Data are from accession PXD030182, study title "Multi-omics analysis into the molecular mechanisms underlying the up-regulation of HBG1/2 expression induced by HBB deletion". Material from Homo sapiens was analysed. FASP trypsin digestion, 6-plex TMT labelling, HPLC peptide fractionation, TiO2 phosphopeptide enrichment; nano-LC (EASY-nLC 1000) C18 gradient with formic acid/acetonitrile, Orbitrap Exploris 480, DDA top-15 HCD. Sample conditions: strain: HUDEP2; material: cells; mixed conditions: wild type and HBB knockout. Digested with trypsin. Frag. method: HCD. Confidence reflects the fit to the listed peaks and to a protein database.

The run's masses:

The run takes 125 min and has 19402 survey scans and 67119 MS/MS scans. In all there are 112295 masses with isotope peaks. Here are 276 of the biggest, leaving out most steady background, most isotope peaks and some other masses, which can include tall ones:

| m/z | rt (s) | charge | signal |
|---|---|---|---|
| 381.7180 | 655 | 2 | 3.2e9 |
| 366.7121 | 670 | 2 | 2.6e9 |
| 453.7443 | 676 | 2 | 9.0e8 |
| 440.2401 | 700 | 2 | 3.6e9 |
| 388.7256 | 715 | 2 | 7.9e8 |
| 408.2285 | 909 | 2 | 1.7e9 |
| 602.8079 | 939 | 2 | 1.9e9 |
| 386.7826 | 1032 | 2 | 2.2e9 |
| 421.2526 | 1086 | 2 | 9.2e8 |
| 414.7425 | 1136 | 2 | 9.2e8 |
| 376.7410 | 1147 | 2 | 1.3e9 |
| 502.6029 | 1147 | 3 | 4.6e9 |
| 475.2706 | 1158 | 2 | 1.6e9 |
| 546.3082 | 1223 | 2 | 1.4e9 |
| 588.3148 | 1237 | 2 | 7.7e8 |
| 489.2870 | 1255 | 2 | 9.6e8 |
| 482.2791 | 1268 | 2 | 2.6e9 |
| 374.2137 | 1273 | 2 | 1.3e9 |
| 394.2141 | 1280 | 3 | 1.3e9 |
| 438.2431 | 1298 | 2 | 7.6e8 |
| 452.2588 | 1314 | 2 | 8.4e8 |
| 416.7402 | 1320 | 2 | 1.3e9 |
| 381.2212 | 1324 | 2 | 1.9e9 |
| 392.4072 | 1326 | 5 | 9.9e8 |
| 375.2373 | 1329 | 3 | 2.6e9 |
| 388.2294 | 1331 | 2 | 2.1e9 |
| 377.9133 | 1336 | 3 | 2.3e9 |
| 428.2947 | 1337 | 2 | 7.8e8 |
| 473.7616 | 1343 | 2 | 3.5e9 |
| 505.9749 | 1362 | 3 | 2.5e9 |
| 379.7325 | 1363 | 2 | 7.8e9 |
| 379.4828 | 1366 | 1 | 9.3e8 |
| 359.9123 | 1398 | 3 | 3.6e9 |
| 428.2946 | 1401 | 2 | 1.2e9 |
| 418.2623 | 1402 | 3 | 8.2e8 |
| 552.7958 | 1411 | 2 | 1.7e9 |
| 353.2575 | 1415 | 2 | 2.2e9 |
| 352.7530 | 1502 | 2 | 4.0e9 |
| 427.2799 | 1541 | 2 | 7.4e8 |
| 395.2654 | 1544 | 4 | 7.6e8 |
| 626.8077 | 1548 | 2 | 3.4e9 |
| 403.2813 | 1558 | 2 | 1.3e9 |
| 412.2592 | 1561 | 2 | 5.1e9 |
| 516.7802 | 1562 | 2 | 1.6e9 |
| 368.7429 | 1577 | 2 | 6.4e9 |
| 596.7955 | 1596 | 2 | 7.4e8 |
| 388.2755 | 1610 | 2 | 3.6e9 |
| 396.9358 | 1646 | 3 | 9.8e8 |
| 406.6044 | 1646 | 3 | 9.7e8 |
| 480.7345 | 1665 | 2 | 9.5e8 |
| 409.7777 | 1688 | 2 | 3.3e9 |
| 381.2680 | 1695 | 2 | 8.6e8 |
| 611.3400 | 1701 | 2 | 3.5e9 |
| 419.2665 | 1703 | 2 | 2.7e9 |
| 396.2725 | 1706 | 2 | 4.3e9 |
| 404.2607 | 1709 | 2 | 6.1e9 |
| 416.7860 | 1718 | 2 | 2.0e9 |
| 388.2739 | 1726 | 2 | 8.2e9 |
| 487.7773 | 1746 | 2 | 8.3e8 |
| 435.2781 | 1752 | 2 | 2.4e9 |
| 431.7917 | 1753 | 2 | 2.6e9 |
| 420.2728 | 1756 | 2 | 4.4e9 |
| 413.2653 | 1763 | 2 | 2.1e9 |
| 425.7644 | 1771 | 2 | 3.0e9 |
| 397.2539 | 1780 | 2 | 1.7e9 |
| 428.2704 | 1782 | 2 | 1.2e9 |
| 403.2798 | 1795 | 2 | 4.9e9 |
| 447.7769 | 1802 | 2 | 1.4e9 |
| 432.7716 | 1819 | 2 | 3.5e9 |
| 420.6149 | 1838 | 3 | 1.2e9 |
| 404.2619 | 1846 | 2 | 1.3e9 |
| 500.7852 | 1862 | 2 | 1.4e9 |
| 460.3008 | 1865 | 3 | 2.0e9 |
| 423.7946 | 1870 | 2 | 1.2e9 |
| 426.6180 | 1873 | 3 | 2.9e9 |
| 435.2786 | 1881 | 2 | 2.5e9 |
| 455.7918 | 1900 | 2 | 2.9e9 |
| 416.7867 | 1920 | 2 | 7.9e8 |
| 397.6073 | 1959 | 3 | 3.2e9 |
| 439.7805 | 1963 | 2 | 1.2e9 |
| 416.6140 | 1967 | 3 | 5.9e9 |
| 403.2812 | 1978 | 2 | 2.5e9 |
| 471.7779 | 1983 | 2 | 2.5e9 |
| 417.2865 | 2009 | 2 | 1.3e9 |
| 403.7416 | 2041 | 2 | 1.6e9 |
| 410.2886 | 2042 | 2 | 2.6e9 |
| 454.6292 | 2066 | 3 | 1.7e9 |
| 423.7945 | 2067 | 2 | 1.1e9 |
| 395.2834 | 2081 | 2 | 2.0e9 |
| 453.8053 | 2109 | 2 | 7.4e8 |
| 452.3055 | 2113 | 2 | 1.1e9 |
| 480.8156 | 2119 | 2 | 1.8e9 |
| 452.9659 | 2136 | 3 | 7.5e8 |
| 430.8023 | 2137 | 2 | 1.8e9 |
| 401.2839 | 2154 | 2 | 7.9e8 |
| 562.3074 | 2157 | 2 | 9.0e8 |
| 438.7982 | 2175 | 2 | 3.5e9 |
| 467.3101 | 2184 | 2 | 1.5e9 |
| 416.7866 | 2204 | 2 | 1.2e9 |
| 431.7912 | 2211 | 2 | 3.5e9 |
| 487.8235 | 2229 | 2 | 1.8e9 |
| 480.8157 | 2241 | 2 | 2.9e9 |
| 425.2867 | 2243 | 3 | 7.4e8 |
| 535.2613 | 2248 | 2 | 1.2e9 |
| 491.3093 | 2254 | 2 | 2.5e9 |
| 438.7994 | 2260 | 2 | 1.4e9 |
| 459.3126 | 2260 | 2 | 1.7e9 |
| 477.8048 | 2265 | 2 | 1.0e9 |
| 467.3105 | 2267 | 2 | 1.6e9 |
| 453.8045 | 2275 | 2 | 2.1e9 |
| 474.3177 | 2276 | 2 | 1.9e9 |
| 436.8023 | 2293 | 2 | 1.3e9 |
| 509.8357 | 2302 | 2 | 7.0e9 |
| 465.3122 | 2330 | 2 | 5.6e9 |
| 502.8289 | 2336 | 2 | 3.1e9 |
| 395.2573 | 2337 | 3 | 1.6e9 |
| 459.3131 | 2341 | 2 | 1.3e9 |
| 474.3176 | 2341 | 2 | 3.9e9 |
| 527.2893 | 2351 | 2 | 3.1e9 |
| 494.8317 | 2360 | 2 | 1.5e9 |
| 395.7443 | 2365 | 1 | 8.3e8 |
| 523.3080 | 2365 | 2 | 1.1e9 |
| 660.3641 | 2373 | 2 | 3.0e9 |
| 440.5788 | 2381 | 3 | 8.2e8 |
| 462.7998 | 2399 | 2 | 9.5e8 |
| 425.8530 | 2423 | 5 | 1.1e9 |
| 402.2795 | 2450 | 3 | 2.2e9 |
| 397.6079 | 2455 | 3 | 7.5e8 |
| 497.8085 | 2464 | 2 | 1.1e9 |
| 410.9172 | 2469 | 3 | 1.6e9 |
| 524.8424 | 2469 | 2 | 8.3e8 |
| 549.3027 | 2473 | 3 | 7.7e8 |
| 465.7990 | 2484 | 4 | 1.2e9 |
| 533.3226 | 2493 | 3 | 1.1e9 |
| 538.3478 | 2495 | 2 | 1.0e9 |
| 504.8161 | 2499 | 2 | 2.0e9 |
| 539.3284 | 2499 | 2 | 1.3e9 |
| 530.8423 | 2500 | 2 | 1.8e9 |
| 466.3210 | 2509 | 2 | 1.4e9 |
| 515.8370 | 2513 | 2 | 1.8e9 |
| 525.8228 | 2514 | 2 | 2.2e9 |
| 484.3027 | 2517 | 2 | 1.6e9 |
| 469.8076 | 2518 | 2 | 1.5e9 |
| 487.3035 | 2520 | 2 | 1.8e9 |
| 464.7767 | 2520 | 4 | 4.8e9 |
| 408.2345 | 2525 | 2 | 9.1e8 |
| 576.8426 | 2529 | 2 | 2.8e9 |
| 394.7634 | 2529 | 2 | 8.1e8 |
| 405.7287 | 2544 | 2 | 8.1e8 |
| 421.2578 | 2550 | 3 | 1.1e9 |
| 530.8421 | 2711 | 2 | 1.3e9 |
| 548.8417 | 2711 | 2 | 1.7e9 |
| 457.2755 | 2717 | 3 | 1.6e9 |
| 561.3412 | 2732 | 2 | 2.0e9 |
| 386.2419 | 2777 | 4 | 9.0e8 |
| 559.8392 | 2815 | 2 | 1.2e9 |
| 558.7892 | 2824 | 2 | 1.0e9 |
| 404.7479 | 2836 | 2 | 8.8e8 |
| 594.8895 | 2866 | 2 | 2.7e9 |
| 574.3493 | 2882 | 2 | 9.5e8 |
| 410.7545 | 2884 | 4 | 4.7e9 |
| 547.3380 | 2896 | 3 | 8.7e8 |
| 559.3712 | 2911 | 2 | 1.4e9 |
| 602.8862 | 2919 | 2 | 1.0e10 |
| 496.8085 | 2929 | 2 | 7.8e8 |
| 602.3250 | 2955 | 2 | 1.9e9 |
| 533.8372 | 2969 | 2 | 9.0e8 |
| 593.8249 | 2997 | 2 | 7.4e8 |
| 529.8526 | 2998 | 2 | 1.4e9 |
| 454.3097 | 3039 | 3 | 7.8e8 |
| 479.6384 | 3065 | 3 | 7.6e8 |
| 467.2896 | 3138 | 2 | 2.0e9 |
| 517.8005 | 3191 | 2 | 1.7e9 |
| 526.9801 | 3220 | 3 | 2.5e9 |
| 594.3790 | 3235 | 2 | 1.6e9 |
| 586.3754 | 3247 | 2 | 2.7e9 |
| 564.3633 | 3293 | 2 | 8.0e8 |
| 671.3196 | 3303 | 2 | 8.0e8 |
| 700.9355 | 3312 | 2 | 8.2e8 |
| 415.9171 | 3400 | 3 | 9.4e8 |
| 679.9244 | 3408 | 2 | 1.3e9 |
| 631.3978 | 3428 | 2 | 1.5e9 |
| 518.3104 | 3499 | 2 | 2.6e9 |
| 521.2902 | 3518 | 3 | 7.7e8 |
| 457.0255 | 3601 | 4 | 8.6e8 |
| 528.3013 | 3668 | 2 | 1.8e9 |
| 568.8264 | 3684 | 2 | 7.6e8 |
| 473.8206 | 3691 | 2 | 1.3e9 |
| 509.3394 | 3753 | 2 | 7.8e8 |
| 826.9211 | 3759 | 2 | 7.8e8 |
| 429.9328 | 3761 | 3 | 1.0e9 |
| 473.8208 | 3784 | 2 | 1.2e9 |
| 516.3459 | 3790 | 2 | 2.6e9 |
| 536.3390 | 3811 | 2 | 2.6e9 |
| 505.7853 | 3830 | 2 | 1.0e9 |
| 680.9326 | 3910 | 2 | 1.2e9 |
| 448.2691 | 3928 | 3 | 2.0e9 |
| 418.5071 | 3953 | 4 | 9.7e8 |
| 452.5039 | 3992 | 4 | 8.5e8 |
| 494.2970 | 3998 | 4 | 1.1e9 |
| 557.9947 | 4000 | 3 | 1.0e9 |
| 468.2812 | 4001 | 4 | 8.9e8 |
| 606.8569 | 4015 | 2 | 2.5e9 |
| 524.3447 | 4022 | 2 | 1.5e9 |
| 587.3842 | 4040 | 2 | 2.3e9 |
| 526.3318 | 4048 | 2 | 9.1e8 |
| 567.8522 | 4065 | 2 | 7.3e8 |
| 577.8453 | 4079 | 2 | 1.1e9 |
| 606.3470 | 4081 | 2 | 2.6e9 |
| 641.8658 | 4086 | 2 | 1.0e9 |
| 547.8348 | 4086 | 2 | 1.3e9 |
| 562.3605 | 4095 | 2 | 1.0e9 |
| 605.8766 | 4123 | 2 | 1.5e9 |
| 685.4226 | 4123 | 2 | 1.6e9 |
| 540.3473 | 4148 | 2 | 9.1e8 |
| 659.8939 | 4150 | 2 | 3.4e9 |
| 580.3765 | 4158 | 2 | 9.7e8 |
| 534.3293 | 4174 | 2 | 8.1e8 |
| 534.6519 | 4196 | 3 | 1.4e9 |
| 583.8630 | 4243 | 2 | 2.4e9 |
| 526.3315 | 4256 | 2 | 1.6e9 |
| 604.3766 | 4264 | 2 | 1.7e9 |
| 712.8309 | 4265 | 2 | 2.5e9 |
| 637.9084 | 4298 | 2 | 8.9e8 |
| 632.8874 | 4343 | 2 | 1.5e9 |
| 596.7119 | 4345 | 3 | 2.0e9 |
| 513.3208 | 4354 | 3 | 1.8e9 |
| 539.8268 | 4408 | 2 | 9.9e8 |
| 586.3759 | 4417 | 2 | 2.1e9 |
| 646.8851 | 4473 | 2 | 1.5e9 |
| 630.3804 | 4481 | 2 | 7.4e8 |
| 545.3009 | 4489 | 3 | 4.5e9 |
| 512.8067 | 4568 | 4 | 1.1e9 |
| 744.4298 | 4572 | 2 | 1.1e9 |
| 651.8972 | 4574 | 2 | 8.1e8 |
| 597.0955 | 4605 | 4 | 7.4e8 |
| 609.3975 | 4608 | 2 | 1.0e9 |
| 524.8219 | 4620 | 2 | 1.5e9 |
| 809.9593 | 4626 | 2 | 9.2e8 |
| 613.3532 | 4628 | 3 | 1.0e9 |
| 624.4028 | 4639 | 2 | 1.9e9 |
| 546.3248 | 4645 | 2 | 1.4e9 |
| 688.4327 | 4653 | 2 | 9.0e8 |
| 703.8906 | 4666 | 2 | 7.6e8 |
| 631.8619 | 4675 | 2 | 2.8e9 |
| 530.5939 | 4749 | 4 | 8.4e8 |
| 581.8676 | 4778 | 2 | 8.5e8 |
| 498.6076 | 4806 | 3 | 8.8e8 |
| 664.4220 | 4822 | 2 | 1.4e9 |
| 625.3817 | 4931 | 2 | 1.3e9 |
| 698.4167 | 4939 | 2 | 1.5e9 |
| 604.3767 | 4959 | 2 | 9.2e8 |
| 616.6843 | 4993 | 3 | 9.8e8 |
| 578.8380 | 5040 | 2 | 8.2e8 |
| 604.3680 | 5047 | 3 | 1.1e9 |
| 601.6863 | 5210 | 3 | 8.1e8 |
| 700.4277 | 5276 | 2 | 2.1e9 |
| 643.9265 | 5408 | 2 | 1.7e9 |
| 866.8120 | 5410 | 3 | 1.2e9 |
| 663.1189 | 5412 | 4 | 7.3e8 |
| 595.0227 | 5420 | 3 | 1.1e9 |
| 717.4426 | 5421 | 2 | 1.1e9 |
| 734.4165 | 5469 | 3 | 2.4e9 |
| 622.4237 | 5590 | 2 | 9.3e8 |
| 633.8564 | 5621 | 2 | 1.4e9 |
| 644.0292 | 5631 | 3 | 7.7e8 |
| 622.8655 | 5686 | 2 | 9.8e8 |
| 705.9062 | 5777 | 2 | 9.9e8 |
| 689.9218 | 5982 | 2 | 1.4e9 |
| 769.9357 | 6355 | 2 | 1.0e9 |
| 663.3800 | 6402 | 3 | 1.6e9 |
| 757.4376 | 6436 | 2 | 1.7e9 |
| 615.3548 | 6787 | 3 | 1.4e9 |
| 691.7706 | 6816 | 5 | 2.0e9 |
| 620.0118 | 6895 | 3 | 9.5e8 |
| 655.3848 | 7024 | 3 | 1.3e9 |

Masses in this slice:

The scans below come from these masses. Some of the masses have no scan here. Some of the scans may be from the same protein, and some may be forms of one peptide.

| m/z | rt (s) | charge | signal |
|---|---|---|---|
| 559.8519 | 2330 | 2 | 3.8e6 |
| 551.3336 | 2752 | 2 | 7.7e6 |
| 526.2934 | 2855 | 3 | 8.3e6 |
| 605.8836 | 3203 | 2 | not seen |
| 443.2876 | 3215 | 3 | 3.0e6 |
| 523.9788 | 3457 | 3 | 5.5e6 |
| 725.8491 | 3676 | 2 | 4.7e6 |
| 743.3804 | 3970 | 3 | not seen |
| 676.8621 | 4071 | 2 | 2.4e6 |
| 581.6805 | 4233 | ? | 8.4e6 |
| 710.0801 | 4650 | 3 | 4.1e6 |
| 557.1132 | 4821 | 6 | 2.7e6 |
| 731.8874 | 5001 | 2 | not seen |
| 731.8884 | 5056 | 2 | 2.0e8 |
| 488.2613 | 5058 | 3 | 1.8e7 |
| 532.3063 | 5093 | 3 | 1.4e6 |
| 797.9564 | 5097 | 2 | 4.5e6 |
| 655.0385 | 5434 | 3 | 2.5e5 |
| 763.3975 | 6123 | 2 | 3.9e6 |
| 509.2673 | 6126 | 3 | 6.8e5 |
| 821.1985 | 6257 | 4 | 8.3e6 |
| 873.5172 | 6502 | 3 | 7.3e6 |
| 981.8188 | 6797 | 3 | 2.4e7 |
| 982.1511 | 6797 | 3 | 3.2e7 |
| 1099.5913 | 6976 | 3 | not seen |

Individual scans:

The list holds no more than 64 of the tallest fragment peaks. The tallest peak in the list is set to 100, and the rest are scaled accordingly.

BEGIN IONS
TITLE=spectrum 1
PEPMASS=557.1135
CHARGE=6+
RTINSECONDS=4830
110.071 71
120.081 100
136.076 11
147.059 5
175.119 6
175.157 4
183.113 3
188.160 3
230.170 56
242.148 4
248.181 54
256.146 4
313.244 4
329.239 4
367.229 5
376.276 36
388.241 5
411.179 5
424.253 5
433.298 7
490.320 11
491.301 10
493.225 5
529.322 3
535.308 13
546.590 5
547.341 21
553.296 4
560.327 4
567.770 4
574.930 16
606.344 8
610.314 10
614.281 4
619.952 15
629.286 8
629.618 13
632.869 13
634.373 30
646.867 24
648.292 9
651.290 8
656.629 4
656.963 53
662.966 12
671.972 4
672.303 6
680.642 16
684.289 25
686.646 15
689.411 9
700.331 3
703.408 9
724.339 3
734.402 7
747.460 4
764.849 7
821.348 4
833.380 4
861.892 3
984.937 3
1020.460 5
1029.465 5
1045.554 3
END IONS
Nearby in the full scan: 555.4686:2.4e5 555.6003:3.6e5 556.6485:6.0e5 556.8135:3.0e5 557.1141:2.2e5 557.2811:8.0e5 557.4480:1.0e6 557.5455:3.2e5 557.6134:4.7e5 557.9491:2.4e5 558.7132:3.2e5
Peaks accounted for: 110.071 imm H; 120.081 imm F; 136.076 imm Y; 230.170 whole tag; 367.229 b1; 376.276 y1; 424.253 b2; 490.320 y2; 547.341 y3; 567.770 b8(2+); 574.930 b13(3+); 610.314 b4; 629.286 b14(3+); 629.618 b14(3+) isotope; 634.373 y4; 662.966 b15(3+); 686.646 b16(3+); 700.331 b10(2+); 724.339 b17(3+); 747.460 y5; 764.849 b11(2+); 833.380 b12(2+); 861.892 b13(2+); 984.937 b15-H2O(2+); 1020.460 b16-H2O(2+); 1029.465 b16(2+)
Rank 1: [+229.1629]-HGADVNC[+71.0371]HQHEHGYTALMFAALSGNK[+229.1629], fairly confident, 90%

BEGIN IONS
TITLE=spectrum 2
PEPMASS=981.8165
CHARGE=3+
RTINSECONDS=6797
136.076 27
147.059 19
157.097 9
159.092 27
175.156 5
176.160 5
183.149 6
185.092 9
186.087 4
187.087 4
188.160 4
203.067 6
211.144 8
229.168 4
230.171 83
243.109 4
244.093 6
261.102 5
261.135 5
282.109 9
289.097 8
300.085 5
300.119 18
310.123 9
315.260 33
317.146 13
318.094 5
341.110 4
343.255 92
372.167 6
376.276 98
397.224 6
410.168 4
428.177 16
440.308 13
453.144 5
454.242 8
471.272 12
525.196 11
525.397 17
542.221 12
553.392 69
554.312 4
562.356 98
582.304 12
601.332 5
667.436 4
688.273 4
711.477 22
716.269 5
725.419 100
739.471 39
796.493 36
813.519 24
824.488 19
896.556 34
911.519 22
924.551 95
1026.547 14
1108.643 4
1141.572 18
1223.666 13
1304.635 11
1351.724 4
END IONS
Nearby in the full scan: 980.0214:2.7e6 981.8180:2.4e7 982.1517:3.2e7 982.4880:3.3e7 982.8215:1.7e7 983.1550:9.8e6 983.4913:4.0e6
Peaks accounted for: 136.076 imm Y; 157.097 int. PS-CO; 159.092 imm W; 183.149 int. PL-CO; 185.092 int. PS; 186.087 int. GQ; 203.067 int. SD; 211.144 int. PL; 230.171 whole tag; 243.109 int. QN; 244.093 int. DQ; 261.102 int. NC[+71.0371]-CO; 282.109 int. PSD-H2O; 289.097 int. NC[+71.0371]; 300.085 int. DDS-H2O; 300.119 int. PSD; 315.260 a1; 318.094 int. DDS; 343.255 b1; 372.167 int. WGQ; 376.276 y1; 397.224 int. PLW; 428.177 int. QPSD; 440.308 b2; 453.144 int. C[+71.0371]YD; 454.242 int. PLWG; 525.397 a3; 542.221 int. PSDQN; 553.392 b3; 562.356 y2; 582.304 int. PLWGQ; 711.477 a4; 716.269 int. PSDQNC[+71.0371]; 725.419 y3; 739.471 b4; 796.493 b5; 824.488 y4; 896.556 a6; 911.519 y5; 924.551 b6; 1026.547 y6; 1108.643 b8; 1141.572 y7; 1223.666 b9; 1304.635 y8; 1351.724 b10
Rank 1: [+229.1629]-LPLWGQPSDQNC[+71.0371]YDDSVYWK[+229.1629], fairly confident, 90%

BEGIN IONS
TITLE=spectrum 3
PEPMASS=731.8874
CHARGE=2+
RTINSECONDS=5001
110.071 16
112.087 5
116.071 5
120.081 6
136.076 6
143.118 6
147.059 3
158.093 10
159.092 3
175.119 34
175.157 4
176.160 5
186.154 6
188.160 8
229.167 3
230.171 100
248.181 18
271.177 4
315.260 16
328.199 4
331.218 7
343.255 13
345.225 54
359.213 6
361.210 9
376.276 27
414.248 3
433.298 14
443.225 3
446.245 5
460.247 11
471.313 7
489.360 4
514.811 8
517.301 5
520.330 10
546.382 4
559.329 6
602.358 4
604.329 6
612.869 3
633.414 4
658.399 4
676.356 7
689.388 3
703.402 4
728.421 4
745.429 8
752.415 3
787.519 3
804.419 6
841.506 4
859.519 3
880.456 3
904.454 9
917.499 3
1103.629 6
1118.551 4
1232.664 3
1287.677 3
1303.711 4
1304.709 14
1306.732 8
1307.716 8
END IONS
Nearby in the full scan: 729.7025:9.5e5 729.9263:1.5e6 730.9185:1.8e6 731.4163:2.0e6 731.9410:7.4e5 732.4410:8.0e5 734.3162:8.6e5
Peaks accounted for: 112.087 imm R-NH3; 158.093 y1-NH3; 159.092 imm W; 175.119 y1; 230.171 whole tag; 271.177 y2-NH3; 315.260 a1; 328.199 y3-NH3; 343.255 b1; 345.225 y3; 443.225 y4-NH3; 460.247 y4; 517.301 b2; 604.329 b3; 904.454 b5; 1118.551 b7
Rank 1: [+229.1629]-IC[+71.0371]SWNVDGLR, fairly confident, 90%

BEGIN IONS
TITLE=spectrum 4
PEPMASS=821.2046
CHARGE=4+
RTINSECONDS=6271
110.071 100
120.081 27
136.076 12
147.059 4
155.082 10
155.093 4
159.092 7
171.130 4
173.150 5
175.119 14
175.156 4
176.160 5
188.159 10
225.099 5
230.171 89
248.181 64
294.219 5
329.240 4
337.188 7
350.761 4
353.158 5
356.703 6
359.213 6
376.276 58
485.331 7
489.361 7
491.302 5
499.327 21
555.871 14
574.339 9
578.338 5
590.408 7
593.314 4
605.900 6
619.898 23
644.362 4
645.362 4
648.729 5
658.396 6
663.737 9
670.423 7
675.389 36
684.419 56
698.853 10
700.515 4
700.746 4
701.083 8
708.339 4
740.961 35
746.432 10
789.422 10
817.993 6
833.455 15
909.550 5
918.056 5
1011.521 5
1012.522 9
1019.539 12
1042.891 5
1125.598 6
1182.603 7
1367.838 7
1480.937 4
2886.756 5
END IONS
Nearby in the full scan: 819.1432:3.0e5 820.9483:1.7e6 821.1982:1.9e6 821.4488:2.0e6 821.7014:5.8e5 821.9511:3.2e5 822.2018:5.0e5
Peaks accounted for: 110.071 imm H; 136.076 imm Y; 155.082 int. PG; 159.092 imm W; 225.099 int. SH; 230.171 whole tag; 294.219 b1(2+); 350.761 b2(2+); 353.158 int. SHQ; 376.276 y1; 491.302 y2; 499.327 b5(2+); 555.871 b6(2+); 578.338 y3; 619.898 b7(2+); 675.389 y4; 684.419 b8(2+); 700.515 b2; 700.746 b15(3+); 701.083 b15(3+) isotope; 740.961 b9(2+); 746.432 y5; 817.993 b11(2+); 833.455 y6; 909.550 b13-NH3(2+); 918.056 b13(2+); 1019.539 y7; 1182.603 y8; 1367.838 b8; 1480.937 b9
Rank 1: (tmt)-K(tmt)LPAELQELPGLSHQYWSAPSDK(tmt), fairly confident, 90%

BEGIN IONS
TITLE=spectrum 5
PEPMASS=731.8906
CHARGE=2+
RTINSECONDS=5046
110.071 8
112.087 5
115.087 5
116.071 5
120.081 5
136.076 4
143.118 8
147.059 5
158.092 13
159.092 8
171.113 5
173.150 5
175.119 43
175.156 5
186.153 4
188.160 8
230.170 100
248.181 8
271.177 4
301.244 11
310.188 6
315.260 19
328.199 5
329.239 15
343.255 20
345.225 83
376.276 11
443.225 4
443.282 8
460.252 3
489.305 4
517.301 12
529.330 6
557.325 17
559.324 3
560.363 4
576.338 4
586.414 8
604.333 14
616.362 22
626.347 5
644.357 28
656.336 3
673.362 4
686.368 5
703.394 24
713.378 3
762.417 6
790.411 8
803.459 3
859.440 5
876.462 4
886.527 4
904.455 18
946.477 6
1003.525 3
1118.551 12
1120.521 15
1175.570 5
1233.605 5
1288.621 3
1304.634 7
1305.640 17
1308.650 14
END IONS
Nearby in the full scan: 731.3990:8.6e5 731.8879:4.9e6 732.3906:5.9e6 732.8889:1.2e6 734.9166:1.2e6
Same precursor as scan 3. Recurring here: scan 3's b1, b2, b3, b5, b7, y1, y3 and y4.
Peaks accounted for: 112.087 imm R-NH3; 143.118 int. GL-CO; 158.092 y1-NH3; 159.092 imm W; 171.113 int. GL; 175.119 y1; 230.170 whole tag; 271.177 y2-NH3; 315.260 a1; 328.199 y3-NH3; 343.255 b1; 345.225 y3; 443.225 y4-NH3; 460.252 y4; 489.305 a2; 517.301 b2; 559.324 y5; 576.338 a3; 604.333 b3; 656.336 y6-NH3; 673.362 y6; 762.417 a4; 790.411 b4; 859.440 y7; 876.462 a5; 904.455 b5; 946.477 y8; 1003.525 b6; 1118.551 b7; 1120.521 y9; 1175.570 b8
Rank 1: [+229.1629]-IC[+71.0371]SWNVDGLR, fairly confident, 90%

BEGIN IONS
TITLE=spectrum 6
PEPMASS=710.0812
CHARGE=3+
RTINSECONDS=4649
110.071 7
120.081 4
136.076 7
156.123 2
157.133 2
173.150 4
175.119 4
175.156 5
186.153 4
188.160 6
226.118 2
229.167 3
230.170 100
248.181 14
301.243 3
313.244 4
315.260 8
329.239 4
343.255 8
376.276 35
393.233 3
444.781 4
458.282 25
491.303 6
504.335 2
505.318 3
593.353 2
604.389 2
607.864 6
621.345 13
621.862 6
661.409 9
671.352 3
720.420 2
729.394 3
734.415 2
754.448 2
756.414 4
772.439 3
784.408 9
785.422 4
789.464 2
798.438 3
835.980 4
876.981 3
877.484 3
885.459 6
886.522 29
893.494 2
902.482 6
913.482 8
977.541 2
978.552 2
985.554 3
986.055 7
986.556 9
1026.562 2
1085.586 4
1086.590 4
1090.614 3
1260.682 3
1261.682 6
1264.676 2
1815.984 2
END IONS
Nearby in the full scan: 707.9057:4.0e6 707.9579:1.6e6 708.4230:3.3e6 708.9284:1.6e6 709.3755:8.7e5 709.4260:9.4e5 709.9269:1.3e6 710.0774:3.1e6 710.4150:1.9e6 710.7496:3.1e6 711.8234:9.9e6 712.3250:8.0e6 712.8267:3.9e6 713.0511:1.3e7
Peaks accounted for: 136.076 imm Y; 226.118 int. PQ; 230.170 whole tag; 315.260 a1; 343.255 b1; 376.276 y1; 458.282 b2; 491.303 y2; 593.353 a3; 604.389 y3; 621.345 b3; 621.862 b6(2+); 661.409 y4; 734.415 b8(2+); 754.448 y9(2+); 756.414 a4; 772.439 y5-NH3; 784.408 b4; 789.464 y5; 835.980 y10(2+); 876.981 b11(2+); 877.484 b11(2+) isotope; 885.459 b5; 886.522 y6; 893.494 y11(2+)
Rank 1: (tmt)-LDYYTK(tmt)PQGLDK(tmt), confident, 99%

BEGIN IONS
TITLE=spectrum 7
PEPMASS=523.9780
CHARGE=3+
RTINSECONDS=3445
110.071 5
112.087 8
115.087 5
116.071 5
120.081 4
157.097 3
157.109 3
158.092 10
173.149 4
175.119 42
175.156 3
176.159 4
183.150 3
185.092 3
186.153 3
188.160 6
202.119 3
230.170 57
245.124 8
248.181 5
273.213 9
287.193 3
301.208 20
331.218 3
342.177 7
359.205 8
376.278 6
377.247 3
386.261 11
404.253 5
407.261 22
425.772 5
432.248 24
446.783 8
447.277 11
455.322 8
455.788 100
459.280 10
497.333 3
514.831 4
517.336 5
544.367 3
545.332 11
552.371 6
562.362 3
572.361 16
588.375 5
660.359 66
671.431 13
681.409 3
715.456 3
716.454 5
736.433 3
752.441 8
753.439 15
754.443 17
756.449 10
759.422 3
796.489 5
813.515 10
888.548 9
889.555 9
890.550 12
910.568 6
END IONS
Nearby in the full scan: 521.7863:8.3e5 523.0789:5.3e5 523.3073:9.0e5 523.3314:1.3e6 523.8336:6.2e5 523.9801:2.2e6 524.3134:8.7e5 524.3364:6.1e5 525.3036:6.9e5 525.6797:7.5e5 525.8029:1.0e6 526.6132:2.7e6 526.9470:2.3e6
Peaks accounted for: 112.087 imm R-NH3; 157.097 int. PS-CO; 157.109 y1-H2O; 158.092 y1-NH3; 175.119 y1; 185.092 int. PS; 230.170 whole tag; 245.124 y2-NH3; 273.213 a1; 301.208 b1; 342.177 y3-NH3; 359.205 y3; 404.253 a2; 407.261 y5(2+); 432.248 b2; 446.783 y6-H2O(2+); 447.277 y6-NH3(2+); 455.322 int. PK(tmt); 455.788 y6(2+); 517.336 a3; 545.332 b3; 552.371 int. PPK(tmt); 660.359 b4; 796.489 y5-NH3; 813.515 y5; 910.568 y6
Rank 1: (tmt)-AMLDPPK(tmt)PSR, confident, 99%

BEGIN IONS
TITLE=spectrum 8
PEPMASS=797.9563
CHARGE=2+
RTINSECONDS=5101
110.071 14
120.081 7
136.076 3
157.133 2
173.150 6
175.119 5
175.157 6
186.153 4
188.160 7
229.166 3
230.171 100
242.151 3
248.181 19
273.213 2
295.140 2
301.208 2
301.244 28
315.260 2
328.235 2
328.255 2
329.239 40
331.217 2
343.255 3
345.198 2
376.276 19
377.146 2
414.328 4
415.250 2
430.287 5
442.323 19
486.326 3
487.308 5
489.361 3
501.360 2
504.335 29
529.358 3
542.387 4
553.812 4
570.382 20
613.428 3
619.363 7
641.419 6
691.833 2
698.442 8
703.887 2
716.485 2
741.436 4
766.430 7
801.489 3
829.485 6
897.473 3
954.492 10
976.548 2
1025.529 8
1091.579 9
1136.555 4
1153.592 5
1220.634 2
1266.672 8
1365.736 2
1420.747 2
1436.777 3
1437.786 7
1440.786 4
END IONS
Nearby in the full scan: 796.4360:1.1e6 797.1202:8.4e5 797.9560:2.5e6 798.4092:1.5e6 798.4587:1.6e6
Peaks accounted for: 120.081 imm F; 230.171 whole tag; 242.151 int. IQ; 301.244 a1; 329.239 b1; 376.276 y1; 414.328 a2; 442.323 b2; 486.326 y2-H2O; 487.308 y2-NH3; 504.335 y2; 542.387 a3; 570.382 b3; 613.428 a4; 619.363 y3; 641.419 b4; 698.442 b5; 766.430 y4; 801.489 a6; 829.485 b6; 897.473 y5; 954.492 y6; 976.548 b7; 1025.529 y7; 1091.579 b8; 1136.555 y8-NH3; 1153.592 y8; 1266.672 y9
Rank 1: (tmt)-VIQAGMFDQK(tmt), confident, 99%

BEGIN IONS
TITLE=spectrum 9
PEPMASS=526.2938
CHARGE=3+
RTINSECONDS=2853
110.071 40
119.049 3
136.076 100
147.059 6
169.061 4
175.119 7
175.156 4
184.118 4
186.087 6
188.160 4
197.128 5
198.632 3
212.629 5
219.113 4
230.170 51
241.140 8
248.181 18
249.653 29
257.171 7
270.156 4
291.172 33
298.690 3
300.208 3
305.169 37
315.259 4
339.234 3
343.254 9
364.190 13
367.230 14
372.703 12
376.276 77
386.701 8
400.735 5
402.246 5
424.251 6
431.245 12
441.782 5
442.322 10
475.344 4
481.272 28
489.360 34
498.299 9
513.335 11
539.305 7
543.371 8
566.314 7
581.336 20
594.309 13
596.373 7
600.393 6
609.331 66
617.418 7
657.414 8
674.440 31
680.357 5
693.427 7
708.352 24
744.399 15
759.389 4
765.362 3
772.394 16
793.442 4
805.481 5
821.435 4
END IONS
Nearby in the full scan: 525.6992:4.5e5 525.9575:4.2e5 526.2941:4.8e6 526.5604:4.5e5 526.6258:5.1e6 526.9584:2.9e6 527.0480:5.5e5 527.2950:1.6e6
Peaks accounted for: 110.071 imm H; 136.076 imm Y; 184.118 b1(2+); 186.087 int. GQ; 212.629 b2(2+); 230.170 whole tag; 241.140 b3(2+); 305.169 b4(2+); 339.234 a1; 367.230 b1; 376.276 y1; 386.701 b5(2+); 424.251 b2; 481.272 b3; 489.360 y2; 581.336 a4; 600.393 y3-NH3; 609.331 b4; 617.418 y3; 657.414 y4-NH3; 674.440 y4; 744.399 a5; 772.394 b5; 805.481 y5
Rank 1: (tmt)-HGGQYMGQLK(tmt), confident, 99%

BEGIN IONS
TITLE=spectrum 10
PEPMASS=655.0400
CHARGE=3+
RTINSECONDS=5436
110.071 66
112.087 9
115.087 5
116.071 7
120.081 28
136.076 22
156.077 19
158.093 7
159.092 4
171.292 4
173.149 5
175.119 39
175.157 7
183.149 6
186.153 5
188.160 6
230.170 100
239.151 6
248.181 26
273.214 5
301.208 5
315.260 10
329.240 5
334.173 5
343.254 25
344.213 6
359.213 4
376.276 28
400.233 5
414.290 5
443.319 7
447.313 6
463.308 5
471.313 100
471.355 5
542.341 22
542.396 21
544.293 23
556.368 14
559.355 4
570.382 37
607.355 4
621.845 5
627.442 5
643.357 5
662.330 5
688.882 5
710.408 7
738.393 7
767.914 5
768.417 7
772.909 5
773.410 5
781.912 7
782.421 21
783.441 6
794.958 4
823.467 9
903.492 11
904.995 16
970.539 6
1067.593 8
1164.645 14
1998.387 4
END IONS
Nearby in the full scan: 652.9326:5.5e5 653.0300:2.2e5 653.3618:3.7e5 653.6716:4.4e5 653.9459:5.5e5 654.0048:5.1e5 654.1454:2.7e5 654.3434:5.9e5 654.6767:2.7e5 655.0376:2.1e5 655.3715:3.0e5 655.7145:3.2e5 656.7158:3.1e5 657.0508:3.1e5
Peaks accounted for: 112.087 imm R-NH3; 120.081 imm F; 136.076 imm Y; 158.093 y1-NH3; 175.119 y1; 230.170 whole tag; 344.213 b1; 400.233 b5(2+); 544.293 b3; 559.355 y5; 643.357 b4; 710.408 y12(2+); 738.393 b11(2+); 772.909 b12-H2O(2+); 773.410 b12-NH3(2+); 781.912 b12(2+); 823.467 y7; 970.539 y8; 1067.593 y9; 1164.645 y10
Rank 1: (tmt)-NAEVRPPFTYASLIR, confident, 99%

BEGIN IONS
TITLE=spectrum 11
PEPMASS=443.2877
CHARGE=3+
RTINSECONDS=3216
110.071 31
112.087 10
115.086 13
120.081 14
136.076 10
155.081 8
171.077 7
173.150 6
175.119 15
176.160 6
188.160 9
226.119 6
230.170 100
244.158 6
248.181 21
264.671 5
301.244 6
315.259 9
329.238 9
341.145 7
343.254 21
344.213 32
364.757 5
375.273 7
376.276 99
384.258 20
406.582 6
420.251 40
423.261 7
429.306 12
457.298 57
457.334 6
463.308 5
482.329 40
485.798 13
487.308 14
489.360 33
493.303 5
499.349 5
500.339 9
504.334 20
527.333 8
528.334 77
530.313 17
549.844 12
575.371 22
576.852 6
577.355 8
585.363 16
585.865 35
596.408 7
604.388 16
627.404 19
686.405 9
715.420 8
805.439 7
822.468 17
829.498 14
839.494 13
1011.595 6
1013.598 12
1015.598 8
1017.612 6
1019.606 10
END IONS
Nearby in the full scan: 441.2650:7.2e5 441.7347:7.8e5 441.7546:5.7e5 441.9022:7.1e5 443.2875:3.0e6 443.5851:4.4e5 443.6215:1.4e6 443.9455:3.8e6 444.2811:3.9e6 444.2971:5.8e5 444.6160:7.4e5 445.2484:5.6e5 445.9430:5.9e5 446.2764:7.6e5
Peaks accounted for: 112.087 imm R-NH3; 230.170 whole tag; 315.259 a1; 341.145 int. PQD; 343.254 b1; 376.276 y1; 420.251 b5(2+); 482.329 b2-NH3; 489.360 y2; 493.303 y6(2+); 596.408 b3; 604.388 y3; 715.420 y4-NH3; 822.468 b5-NH3; 829.498 y5; 839.494 b5
Rank 1: (tmt)-LRPQDIK(tmt), tentative, 50%; else (tmt)-LRPLDQK(tmt), doubtful, 25%

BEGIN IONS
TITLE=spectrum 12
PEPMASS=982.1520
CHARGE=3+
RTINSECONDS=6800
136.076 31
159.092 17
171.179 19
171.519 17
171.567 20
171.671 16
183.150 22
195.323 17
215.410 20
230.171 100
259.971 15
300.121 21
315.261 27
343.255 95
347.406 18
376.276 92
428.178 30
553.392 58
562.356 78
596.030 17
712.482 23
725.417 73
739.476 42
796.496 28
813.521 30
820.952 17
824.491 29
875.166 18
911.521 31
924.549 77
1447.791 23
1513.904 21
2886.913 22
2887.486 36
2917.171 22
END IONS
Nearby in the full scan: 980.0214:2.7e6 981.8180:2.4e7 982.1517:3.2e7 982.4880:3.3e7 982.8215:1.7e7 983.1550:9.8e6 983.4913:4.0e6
Peaks accounted for: 136.076 imm Y; 159.092 imm W; 230.171 whole tag; 300.121 int. PSD; 315.261 a1; 343.255 b1; 376.276 y1; 428.178 int. QPSD; 553.392 b3; 562.356 y2; 725.417 y3; 739.476 b4; 796.496 b5; 824.491 y4; 911.521 y5; 924.549 b6
Rank 1: [+229.1629]-LPLWGQPSDQNC[+71.0371]YDDSVYWK[+229.1629] with an M+1 precursor, fairly confident, 85%

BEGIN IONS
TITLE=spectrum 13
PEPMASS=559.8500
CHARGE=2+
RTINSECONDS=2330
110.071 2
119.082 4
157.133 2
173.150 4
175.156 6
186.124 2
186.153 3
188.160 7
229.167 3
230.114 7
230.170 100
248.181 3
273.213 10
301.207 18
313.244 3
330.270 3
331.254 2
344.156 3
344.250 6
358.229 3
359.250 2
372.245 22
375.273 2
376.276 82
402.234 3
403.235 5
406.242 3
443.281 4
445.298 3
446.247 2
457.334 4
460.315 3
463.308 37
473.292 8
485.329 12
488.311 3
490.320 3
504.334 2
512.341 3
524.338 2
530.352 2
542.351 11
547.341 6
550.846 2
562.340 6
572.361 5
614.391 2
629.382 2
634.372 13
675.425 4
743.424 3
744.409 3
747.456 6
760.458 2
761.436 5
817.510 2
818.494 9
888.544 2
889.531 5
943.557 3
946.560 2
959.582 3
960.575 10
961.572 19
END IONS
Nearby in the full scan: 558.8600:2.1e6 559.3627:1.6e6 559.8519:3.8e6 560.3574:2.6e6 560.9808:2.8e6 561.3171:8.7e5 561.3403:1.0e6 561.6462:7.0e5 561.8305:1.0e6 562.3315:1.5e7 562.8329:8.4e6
Compared with scan 1, the neutral mass is about 2218.95 Da lighter. The peaks in common include that scan's y1, y2, y3, y4 and y5.
Peaks accounted for: 230.170 whole tag; 273.213 a1; 301.207 b1; 344.250 a2; 359.250 y1-NH3; 372.245 b2; 376.276 y1; 457.334 a3; 473.292 y2-NH3; 485.329 b3; 490.320 y2; 547.341 y3; 550.846 precursor-H2O(2+); 572.361 b4; 629.382 b5; 634.372 y4; 743.424 b6; 747.456 y5; 818.494 y6
Rank 1: (tmt)-AALSGNK(tmt), confident, 99%

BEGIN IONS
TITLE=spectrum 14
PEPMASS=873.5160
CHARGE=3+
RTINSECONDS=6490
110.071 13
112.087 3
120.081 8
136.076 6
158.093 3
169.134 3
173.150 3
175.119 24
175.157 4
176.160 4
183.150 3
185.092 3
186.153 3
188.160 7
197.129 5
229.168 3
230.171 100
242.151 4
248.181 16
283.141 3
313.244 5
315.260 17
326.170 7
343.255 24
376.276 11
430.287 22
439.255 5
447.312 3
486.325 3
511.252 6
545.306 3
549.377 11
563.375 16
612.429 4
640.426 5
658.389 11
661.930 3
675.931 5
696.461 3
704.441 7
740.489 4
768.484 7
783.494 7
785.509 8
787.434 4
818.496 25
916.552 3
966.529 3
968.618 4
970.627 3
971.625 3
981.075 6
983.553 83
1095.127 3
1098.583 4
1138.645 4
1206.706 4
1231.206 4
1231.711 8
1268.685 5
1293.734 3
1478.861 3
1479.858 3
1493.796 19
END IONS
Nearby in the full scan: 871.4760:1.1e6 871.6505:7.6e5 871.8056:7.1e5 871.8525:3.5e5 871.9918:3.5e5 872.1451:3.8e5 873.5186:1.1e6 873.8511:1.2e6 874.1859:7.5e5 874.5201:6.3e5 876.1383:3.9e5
Peaks accounted for: 112.087 imm R-NH3; 158.093 y1-NH3; 169.134 int. PV-CO; 175.119 y1; 185.092 int. SP; 197.129 int. PV; 230.171 whole tag; 242.151 int. IQ; 283.141 int. PQG; 315.260 a1; 326.170 int. LDP; 343.255 b1; 430.287 b2; 439.255 int. PVEI; 486.325 int. QK(tmt); 511.252 int. PQGLD; 545.306 y4; 563.375 b6(2+); 612.429 a4; 640.426 b4; 658.389 y5; 675.931 b8(2+); 696.461 int. PIQK(tmt); 704.441 b9(2+); 740.489 a5; 768.484 b5; 787.434 y6; 818.496 b11(2+); 916.552 b13(2+); 966.529 y8-NH3; 981.075 b14(2+); 983.553 y8; 1095.127 y17(2+); 1098.583 y9; 1138.645 y18(2+); 1268.685 y11; 1493.796 y13
Rank 1: (tmt)-ISPIQK(tmt)PQGLDPVEILQER, confident, 99%

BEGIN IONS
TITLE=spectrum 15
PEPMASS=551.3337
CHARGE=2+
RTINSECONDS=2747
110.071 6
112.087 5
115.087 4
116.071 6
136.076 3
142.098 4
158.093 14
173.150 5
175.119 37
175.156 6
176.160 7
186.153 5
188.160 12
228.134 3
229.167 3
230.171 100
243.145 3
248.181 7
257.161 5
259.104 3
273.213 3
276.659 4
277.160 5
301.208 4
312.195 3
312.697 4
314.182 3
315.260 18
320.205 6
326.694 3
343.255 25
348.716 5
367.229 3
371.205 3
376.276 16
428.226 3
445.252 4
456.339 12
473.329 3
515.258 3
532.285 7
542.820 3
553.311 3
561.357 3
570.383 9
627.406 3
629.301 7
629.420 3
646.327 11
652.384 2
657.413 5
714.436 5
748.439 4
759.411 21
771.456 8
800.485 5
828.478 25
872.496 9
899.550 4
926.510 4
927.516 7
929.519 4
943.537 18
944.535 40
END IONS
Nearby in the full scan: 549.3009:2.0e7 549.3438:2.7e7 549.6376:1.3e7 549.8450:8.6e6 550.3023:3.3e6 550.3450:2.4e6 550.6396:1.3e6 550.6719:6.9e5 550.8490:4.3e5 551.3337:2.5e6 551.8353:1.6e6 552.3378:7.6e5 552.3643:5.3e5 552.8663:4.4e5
Peaks accounted for: 112.087 imm R-NH3; 158.093 y1-NH3; 175.119 y1; 230.171 whole tag; 257.161 y2-NH3; 259.104 int. NSG; 314.182 y3-NH3; 315.260 a1; 343.255 b1; 371.205 y4-NH3; 428.226 y5-NH3; 445.252 y5; 456.339 b2; 515.258 y6-NH3; 532.285 y6; 542.820 precursor-NH3(2+); 570.383 b3; 629.301 y7-NH3; 629.420 a4; 646.327 y7; 657.413 b4; 714.436 b5; 759.411 y8; 771.456 b6; 800.485 a7; 828.478 b7
Rank 1: (tmt)-LINSGGGVR, confident, 99%

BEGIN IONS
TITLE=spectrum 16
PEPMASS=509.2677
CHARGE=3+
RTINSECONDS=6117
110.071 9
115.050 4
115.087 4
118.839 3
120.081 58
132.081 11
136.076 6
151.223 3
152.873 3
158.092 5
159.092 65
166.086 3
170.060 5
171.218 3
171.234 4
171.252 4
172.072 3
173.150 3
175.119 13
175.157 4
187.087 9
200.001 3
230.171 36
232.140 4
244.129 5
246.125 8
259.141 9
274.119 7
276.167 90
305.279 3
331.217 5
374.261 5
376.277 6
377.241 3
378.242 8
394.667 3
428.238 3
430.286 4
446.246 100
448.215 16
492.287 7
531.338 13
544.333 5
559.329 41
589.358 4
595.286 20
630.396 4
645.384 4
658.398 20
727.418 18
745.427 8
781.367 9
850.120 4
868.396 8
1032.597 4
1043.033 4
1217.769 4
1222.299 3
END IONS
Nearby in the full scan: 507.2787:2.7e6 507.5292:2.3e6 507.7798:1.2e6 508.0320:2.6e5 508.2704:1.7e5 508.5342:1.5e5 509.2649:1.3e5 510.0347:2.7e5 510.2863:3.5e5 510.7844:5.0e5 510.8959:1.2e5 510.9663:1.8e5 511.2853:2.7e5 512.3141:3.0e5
Peaks accounted for: 120.081 imm F; 158.092 y1-NH3; 159.092 imm W; 175.119 y1; 230.171 whole tag; 246.125 int. SW-CO; 259.141 y2-NH3; 274.119 int. SW; 276.167 y2; 331.217 b1; 428.238 b2-H2O; 446.246 b2; 448.215 y4; 531.338 a3; 559.329 b3; 595.286 y5; 658.398 b4; 727.418 b5-H2O; 745.427 b5; 781.367 y6; 868.396 y7
Rank 1: (tmt)-TDIVSWFGDTR, confident, 99%

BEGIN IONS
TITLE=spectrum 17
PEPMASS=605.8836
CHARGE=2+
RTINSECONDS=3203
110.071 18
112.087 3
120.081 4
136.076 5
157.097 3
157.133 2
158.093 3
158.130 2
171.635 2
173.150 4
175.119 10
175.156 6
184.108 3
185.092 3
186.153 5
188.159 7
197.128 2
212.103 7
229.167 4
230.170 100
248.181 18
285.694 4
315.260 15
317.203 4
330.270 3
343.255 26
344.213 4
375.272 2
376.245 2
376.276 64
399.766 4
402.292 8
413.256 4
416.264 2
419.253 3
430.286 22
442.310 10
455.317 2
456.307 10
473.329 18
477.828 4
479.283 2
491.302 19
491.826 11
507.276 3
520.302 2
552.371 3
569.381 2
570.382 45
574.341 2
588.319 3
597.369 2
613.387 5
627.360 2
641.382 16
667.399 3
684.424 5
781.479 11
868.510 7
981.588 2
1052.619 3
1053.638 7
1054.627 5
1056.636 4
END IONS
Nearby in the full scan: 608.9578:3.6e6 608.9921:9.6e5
Peaks accounted for: 157.097 int. SP-CO; 184.108 int. PN-CO; 185.092 int. SP; 212.103 int. PN; 230.170 whole tag; 315.260 a1; 343.255 b1; 376.276 y1; 402.292 a2; 430.286 b2; 455.317 y2-H2O; 456.307 y2-NH3; 473.329 y2; 552.371 y3-H2O; 570.382 y3; 597.369 precursor-NH3(2+); 613.387 a4; 641.382 b4; 667.399 y4-NH3; 684.424 y4; 781.479 y5; 868.510 y6
Rank 1: (tmt)-LSPNPPK(tmt), confident, 99%

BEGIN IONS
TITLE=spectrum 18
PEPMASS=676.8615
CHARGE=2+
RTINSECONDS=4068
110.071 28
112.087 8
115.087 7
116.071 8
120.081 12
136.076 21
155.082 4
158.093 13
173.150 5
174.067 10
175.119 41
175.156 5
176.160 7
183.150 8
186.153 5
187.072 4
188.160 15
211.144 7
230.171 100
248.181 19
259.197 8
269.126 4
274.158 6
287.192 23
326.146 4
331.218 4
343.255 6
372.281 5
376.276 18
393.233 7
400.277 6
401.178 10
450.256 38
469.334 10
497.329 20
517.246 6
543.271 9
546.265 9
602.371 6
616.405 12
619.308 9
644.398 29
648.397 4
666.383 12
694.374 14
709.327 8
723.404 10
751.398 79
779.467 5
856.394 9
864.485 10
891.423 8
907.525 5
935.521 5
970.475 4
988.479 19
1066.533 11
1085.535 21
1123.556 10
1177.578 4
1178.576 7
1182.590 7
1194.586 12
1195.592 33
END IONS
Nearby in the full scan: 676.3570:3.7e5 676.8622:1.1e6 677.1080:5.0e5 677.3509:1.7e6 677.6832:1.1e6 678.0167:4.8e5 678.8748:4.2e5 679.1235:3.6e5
Peaks accounted for: 112.087 imm R-NH3; 120.081 imm F; 136.076 imm Y; 158.093 y1-NH3; 175.119 y1; 230.171 whole tag; 259.197 a1; 287.192 b1; 401.178 y4-NH3; 469.334 a3; 497.329 b3; 546.265 y6; 616.405 a4; 644.398 b4; 709.327 y7; 856.394 y8; 864.485 b6; 907.525 a7; 935.521 b7; 1066.533 y10
Rank 1: (tmt)-GPLFYGAGGER, confident, 99%
Looks chimeric with: (tmt)-YGPFGPPPPSQASSGQAR, charge 3, m/z 677.35; its peaks: 450.256 b2; 694.374 b4; 751.398 b5; 891.423 y9; 988.479 y10; 1085.535 y11; 1182.590 y12

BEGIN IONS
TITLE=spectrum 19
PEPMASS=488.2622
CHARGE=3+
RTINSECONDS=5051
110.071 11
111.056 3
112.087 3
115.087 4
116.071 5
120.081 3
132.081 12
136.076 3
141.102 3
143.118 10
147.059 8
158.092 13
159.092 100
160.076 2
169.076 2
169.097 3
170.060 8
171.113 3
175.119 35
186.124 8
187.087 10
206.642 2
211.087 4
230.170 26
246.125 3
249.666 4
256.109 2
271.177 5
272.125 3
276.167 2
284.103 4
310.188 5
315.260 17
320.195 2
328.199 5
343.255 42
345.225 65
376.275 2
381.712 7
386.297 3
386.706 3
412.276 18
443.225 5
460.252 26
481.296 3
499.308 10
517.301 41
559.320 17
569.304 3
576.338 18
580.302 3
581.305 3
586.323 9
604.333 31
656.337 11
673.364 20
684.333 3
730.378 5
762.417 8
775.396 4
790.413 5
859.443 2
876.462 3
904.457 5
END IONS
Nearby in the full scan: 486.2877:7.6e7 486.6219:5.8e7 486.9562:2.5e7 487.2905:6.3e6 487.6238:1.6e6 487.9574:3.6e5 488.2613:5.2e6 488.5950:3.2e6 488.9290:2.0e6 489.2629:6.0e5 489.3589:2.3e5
The same neutral mass as scan 5, in a different charge state and at about the same time. Recurring here: scan 5's b4, b5, y1, y3, y4, y5, y6 and y7.
Peaks accounted for: 112.087 imm R-NH3; 143.118 int. GL-CO; 158.092 y1-NH3; 159.092 imm W; 171.113 int. GL; 175.119 y1; 230.170 whole tag; 271.177 y2-NH3; 272.125 int. VDG; 315.260 a1; 328.199 y3-NH3; 343.255 b1; 345.225 y3; 443.225 y4-NH3; 460.252 y4; 517.301 b2; 559.320 y5; 576.338 a3; 586.323 b3-H2O; 604.333 b3; 656.337 y6-NH3; 673.364 y6; 762.417 a4; 790.413 b4; 859.443 y7; 876.462 a5; 904.457 b5
Rank 1: [+229.1629]-IC[+71.0371]SWNVDGLR, fairly confident, 90%

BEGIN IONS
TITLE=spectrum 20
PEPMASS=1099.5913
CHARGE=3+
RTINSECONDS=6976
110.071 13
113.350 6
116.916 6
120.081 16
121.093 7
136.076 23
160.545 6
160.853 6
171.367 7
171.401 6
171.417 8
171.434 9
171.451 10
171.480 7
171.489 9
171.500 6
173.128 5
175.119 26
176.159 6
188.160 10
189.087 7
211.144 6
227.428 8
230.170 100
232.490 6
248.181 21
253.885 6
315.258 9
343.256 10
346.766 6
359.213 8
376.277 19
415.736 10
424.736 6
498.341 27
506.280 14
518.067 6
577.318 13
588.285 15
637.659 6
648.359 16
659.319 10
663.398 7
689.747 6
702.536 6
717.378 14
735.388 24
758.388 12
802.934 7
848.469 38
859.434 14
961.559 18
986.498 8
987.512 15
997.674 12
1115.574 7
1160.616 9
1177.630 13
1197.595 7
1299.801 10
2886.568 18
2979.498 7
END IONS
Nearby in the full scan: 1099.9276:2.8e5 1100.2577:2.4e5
Peaks accounted for: 120.081 imm F; 136.076 imm Y; 175.119 y1; 230.170 whole tag; 498.341 y4; 506.280 b2; 577.318 b3; 648.359 b4; 717.378 b5-H2O; 735.388 b5; 848.469 b6; 961.559 b7; 997.674 y7; 1177.630 b9
Rank 1: [+229.1629]-FEAASLLSELYC[+71.0371]QENSVDAAK[+229.1629]PLLR, fairly confident, 90%

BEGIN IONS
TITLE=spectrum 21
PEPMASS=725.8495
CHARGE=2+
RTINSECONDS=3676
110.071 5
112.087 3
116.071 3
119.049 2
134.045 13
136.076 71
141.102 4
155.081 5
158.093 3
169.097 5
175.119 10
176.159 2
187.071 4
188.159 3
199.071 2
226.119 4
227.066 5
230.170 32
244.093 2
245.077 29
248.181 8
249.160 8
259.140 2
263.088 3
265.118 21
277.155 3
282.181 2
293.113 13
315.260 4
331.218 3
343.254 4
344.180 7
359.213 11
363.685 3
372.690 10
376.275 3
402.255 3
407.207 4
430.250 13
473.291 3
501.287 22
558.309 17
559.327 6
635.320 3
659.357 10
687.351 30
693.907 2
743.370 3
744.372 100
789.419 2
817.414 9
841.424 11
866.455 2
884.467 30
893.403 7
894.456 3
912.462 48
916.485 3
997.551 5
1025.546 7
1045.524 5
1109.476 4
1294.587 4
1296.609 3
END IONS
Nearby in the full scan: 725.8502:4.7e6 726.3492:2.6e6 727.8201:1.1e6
Peaks accounted for: 134.045 y1; 136.076 imm Y; 141.102 int. PA-CO; 155.081 int. GP; 169.097 int. PA; 187.071 int. GE; 226.119 int. GPA; 230.170 whole tag; 244.093 int. GEG; 245.077 y2-H2O; 249.160 int. LY-CO; 263.088 y2; 265.118 int. YE-CO; 277.155 int. LY; 282.181 int. PAL; 293.113 int. YE; 331.218 a1; 359.213 b1; 402.255 a2; 430.250 b2; 473.291 a3; 501.287 b3; 558.309 b4; 659.357 a5; 687.351 b5; 744.372 b6; 841.424 b7; 884.467 a8; 894.456 b8-H2O; 912.462 b8; 997.551 a9; 1025.546 b9
Rank 1: (tmt)-EAAGEGPALYED, confident, 99%

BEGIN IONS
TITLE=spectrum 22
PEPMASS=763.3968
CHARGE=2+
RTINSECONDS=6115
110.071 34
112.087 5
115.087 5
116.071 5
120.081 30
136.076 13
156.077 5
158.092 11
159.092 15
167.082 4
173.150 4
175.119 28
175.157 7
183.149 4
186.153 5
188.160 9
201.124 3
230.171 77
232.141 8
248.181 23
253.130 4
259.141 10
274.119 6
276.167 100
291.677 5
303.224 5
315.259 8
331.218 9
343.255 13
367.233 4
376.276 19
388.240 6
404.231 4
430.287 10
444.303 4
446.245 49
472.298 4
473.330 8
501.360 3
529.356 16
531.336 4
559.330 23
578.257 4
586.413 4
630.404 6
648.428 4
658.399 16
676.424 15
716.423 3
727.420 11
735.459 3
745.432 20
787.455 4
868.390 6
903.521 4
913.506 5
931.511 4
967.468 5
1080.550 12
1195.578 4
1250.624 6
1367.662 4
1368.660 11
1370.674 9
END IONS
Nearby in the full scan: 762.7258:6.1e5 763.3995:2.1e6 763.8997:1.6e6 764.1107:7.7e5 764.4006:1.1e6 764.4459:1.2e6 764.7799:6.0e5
The same neutral mass as scan 16, at another charge and at about the same time. Recurring here: scan 16's b1, b2, b3, b4, b5, y1, y2 and y7.
Peaks accounted for: 112.087 imm R-NH3; 120.081 imm F; 158.092 y1-NH3; 159.092 imm W; 175.119 y1; 230.171 whole tag; 259.141 y2-NH3; 274.119 int. SW; 276.167 y2; 303.224 a1; 331.218 b1; 446.245 b2; 531.336 a3; 559.330 b3; 578.257 y5-NH3; 630.404 a4; 658.399 b4; 727.420 b5-H2O; 745.432 b5; 868.390 y7; 913.506 b6-H2O; 931.511 b6; 967.468 y8; 1080.550 y9; 1195.578 y10; 1250.624 b9
Rank 1: (tmt)-TDIVSWFGDTR, confident, 99%

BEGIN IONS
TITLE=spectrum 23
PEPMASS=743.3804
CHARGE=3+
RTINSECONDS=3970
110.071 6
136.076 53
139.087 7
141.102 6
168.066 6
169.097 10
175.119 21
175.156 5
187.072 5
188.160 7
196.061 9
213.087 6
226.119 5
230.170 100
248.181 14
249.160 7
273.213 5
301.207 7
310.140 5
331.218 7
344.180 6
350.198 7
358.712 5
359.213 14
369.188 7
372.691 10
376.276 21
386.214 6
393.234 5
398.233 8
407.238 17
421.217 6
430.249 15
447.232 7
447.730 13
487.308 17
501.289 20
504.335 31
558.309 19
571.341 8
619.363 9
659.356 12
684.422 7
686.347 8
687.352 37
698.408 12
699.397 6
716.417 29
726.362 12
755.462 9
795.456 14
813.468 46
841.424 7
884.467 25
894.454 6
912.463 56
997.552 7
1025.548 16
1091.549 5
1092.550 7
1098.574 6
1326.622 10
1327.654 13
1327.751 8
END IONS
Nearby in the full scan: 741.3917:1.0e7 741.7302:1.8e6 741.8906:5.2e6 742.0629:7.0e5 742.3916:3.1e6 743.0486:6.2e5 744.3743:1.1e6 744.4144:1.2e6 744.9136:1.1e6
Peaks accounted for: no assignments
Rank 1: unidentified

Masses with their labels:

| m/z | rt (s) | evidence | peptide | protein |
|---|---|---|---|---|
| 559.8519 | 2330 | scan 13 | (tmt)-AALSGNK(tmt) | ANKMY2 |
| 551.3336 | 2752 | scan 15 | (tmt)-LINSGGGVR | TOPBP1 |
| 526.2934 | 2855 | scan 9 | (tmt)-HGGQYMGQLK(tmt) | TOPBP1 |
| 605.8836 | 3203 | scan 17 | (tmt)-LSPNPPK(tmt) | SMARCA2 |
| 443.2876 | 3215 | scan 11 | (tmt)-LRPQDIK(tmt) (only a guess) | - |
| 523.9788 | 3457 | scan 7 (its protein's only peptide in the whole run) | (tmt)-AMLDPPK(tmt)PSR | RNF25 (rests on one peptide) |
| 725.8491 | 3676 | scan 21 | (tmt)-EAAGEGPALYED | APEX1 |
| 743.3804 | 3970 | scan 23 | unknown | - |
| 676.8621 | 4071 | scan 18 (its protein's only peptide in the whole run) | (tmt)-GPLFYGAGGER | PPP2R3B (rests on one peptide) |
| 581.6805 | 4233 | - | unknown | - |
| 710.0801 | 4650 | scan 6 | (tmt)-LDYYTK(tmt)PQGLDK(tmt) | ANKMY2 |
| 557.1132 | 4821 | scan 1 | [+229.1629]-HGADVNC[+71.0371]HQHEHGYTALMFAALSGNK[+229.1629] | ANKMY2 |
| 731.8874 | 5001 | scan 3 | [+229.1629]-IC[+71.0371]SWNVDGLR | APEX1 |
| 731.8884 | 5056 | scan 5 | [+229.1629]-IC[+71.0371]SWNVDGLR | APEX1 |
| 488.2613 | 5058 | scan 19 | [+229.1629]-IC[+71.0371]SWNVDGLR | APEX1 |
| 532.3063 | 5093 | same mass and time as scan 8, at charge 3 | (tmt)-VIQAGMFDQK(tmt) | SMARCA2 (or a close relative) |
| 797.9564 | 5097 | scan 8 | (tmt)-VIQAGMFDQK(tmt) | SMARCA2 (or a close relative) |
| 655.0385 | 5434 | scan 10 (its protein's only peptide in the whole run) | (tmt)-NAEVRPPFTYASLIR | FOXP1 (rests on one peptide) |
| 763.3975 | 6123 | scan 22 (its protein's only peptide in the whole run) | (tmt)-TDIVSWFGDTR | ZHX1 (rests on one peptide) |
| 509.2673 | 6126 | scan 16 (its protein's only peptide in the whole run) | (tmt)-TDIVSWFGDTR | ZHX1 (rests on one peptide) |
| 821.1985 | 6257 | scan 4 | (tmt)-K(tmt)LPAELQELPGLSHQYWSAPSDK(tmt) | APEX1 |
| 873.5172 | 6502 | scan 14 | (tmt)-ISPIQK(tmt)PQGLDPVEILQER | SMARCA2 |
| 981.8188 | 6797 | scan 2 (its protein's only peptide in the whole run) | [+229.1629]-LPLWGQPSDQNC[+71.0371]YDDSVYWK[+229.1629] | RHAG (rests on one peptide) |
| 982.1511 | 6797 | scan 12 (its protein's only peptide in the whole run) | [+229.1629]-LPLWGQPSDQNC[+71.0371]YDDSVYWK[+229.1629] with an M+1 precursor | RHAG (rests on one peptide) |
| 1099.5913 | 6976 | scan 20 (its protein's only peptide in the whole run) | [+229.1629]-FEAASLLSELYC[+71.0371]QENSVDAAK[+229.1629]PLLR | MAU2 (rests on one peptide) |

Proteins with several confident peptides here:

- Scans 1, 6 and 13: 3 peptides of Ankyrin repeat and MYND domain-containing protein 2 (ANKMY2, Q8IV38). These scans cover residues 68-93 and 141-152 of its 441 residues.
- Scans 3, 4, 5, 19 and 21: 3 peptides of DNA repair nuclease/redox regulator APEX1 (APEX1, P27695). These scans cover residues 36-47, 64-73 and 103-125 of its 318 residues.
- Scans 8, 14 and 17: 3 peptides of SWI/SNF-related matrix-associated actin-dependent regulator of chromatin subfamily A member 2 (SMARCA2, P51531). These scans cover residues 328-346, 1198-1207 and 1376-1382 of its 1590 residues. 1 of the peptides could also come from a close relative.
- Scans 9 and 15: 2 peptides of DNA topoisomerase 2-binding protein 1 (TOPBP1, Q92547). These scans cover residues 225-234 and 380-388 of its 1522 residues.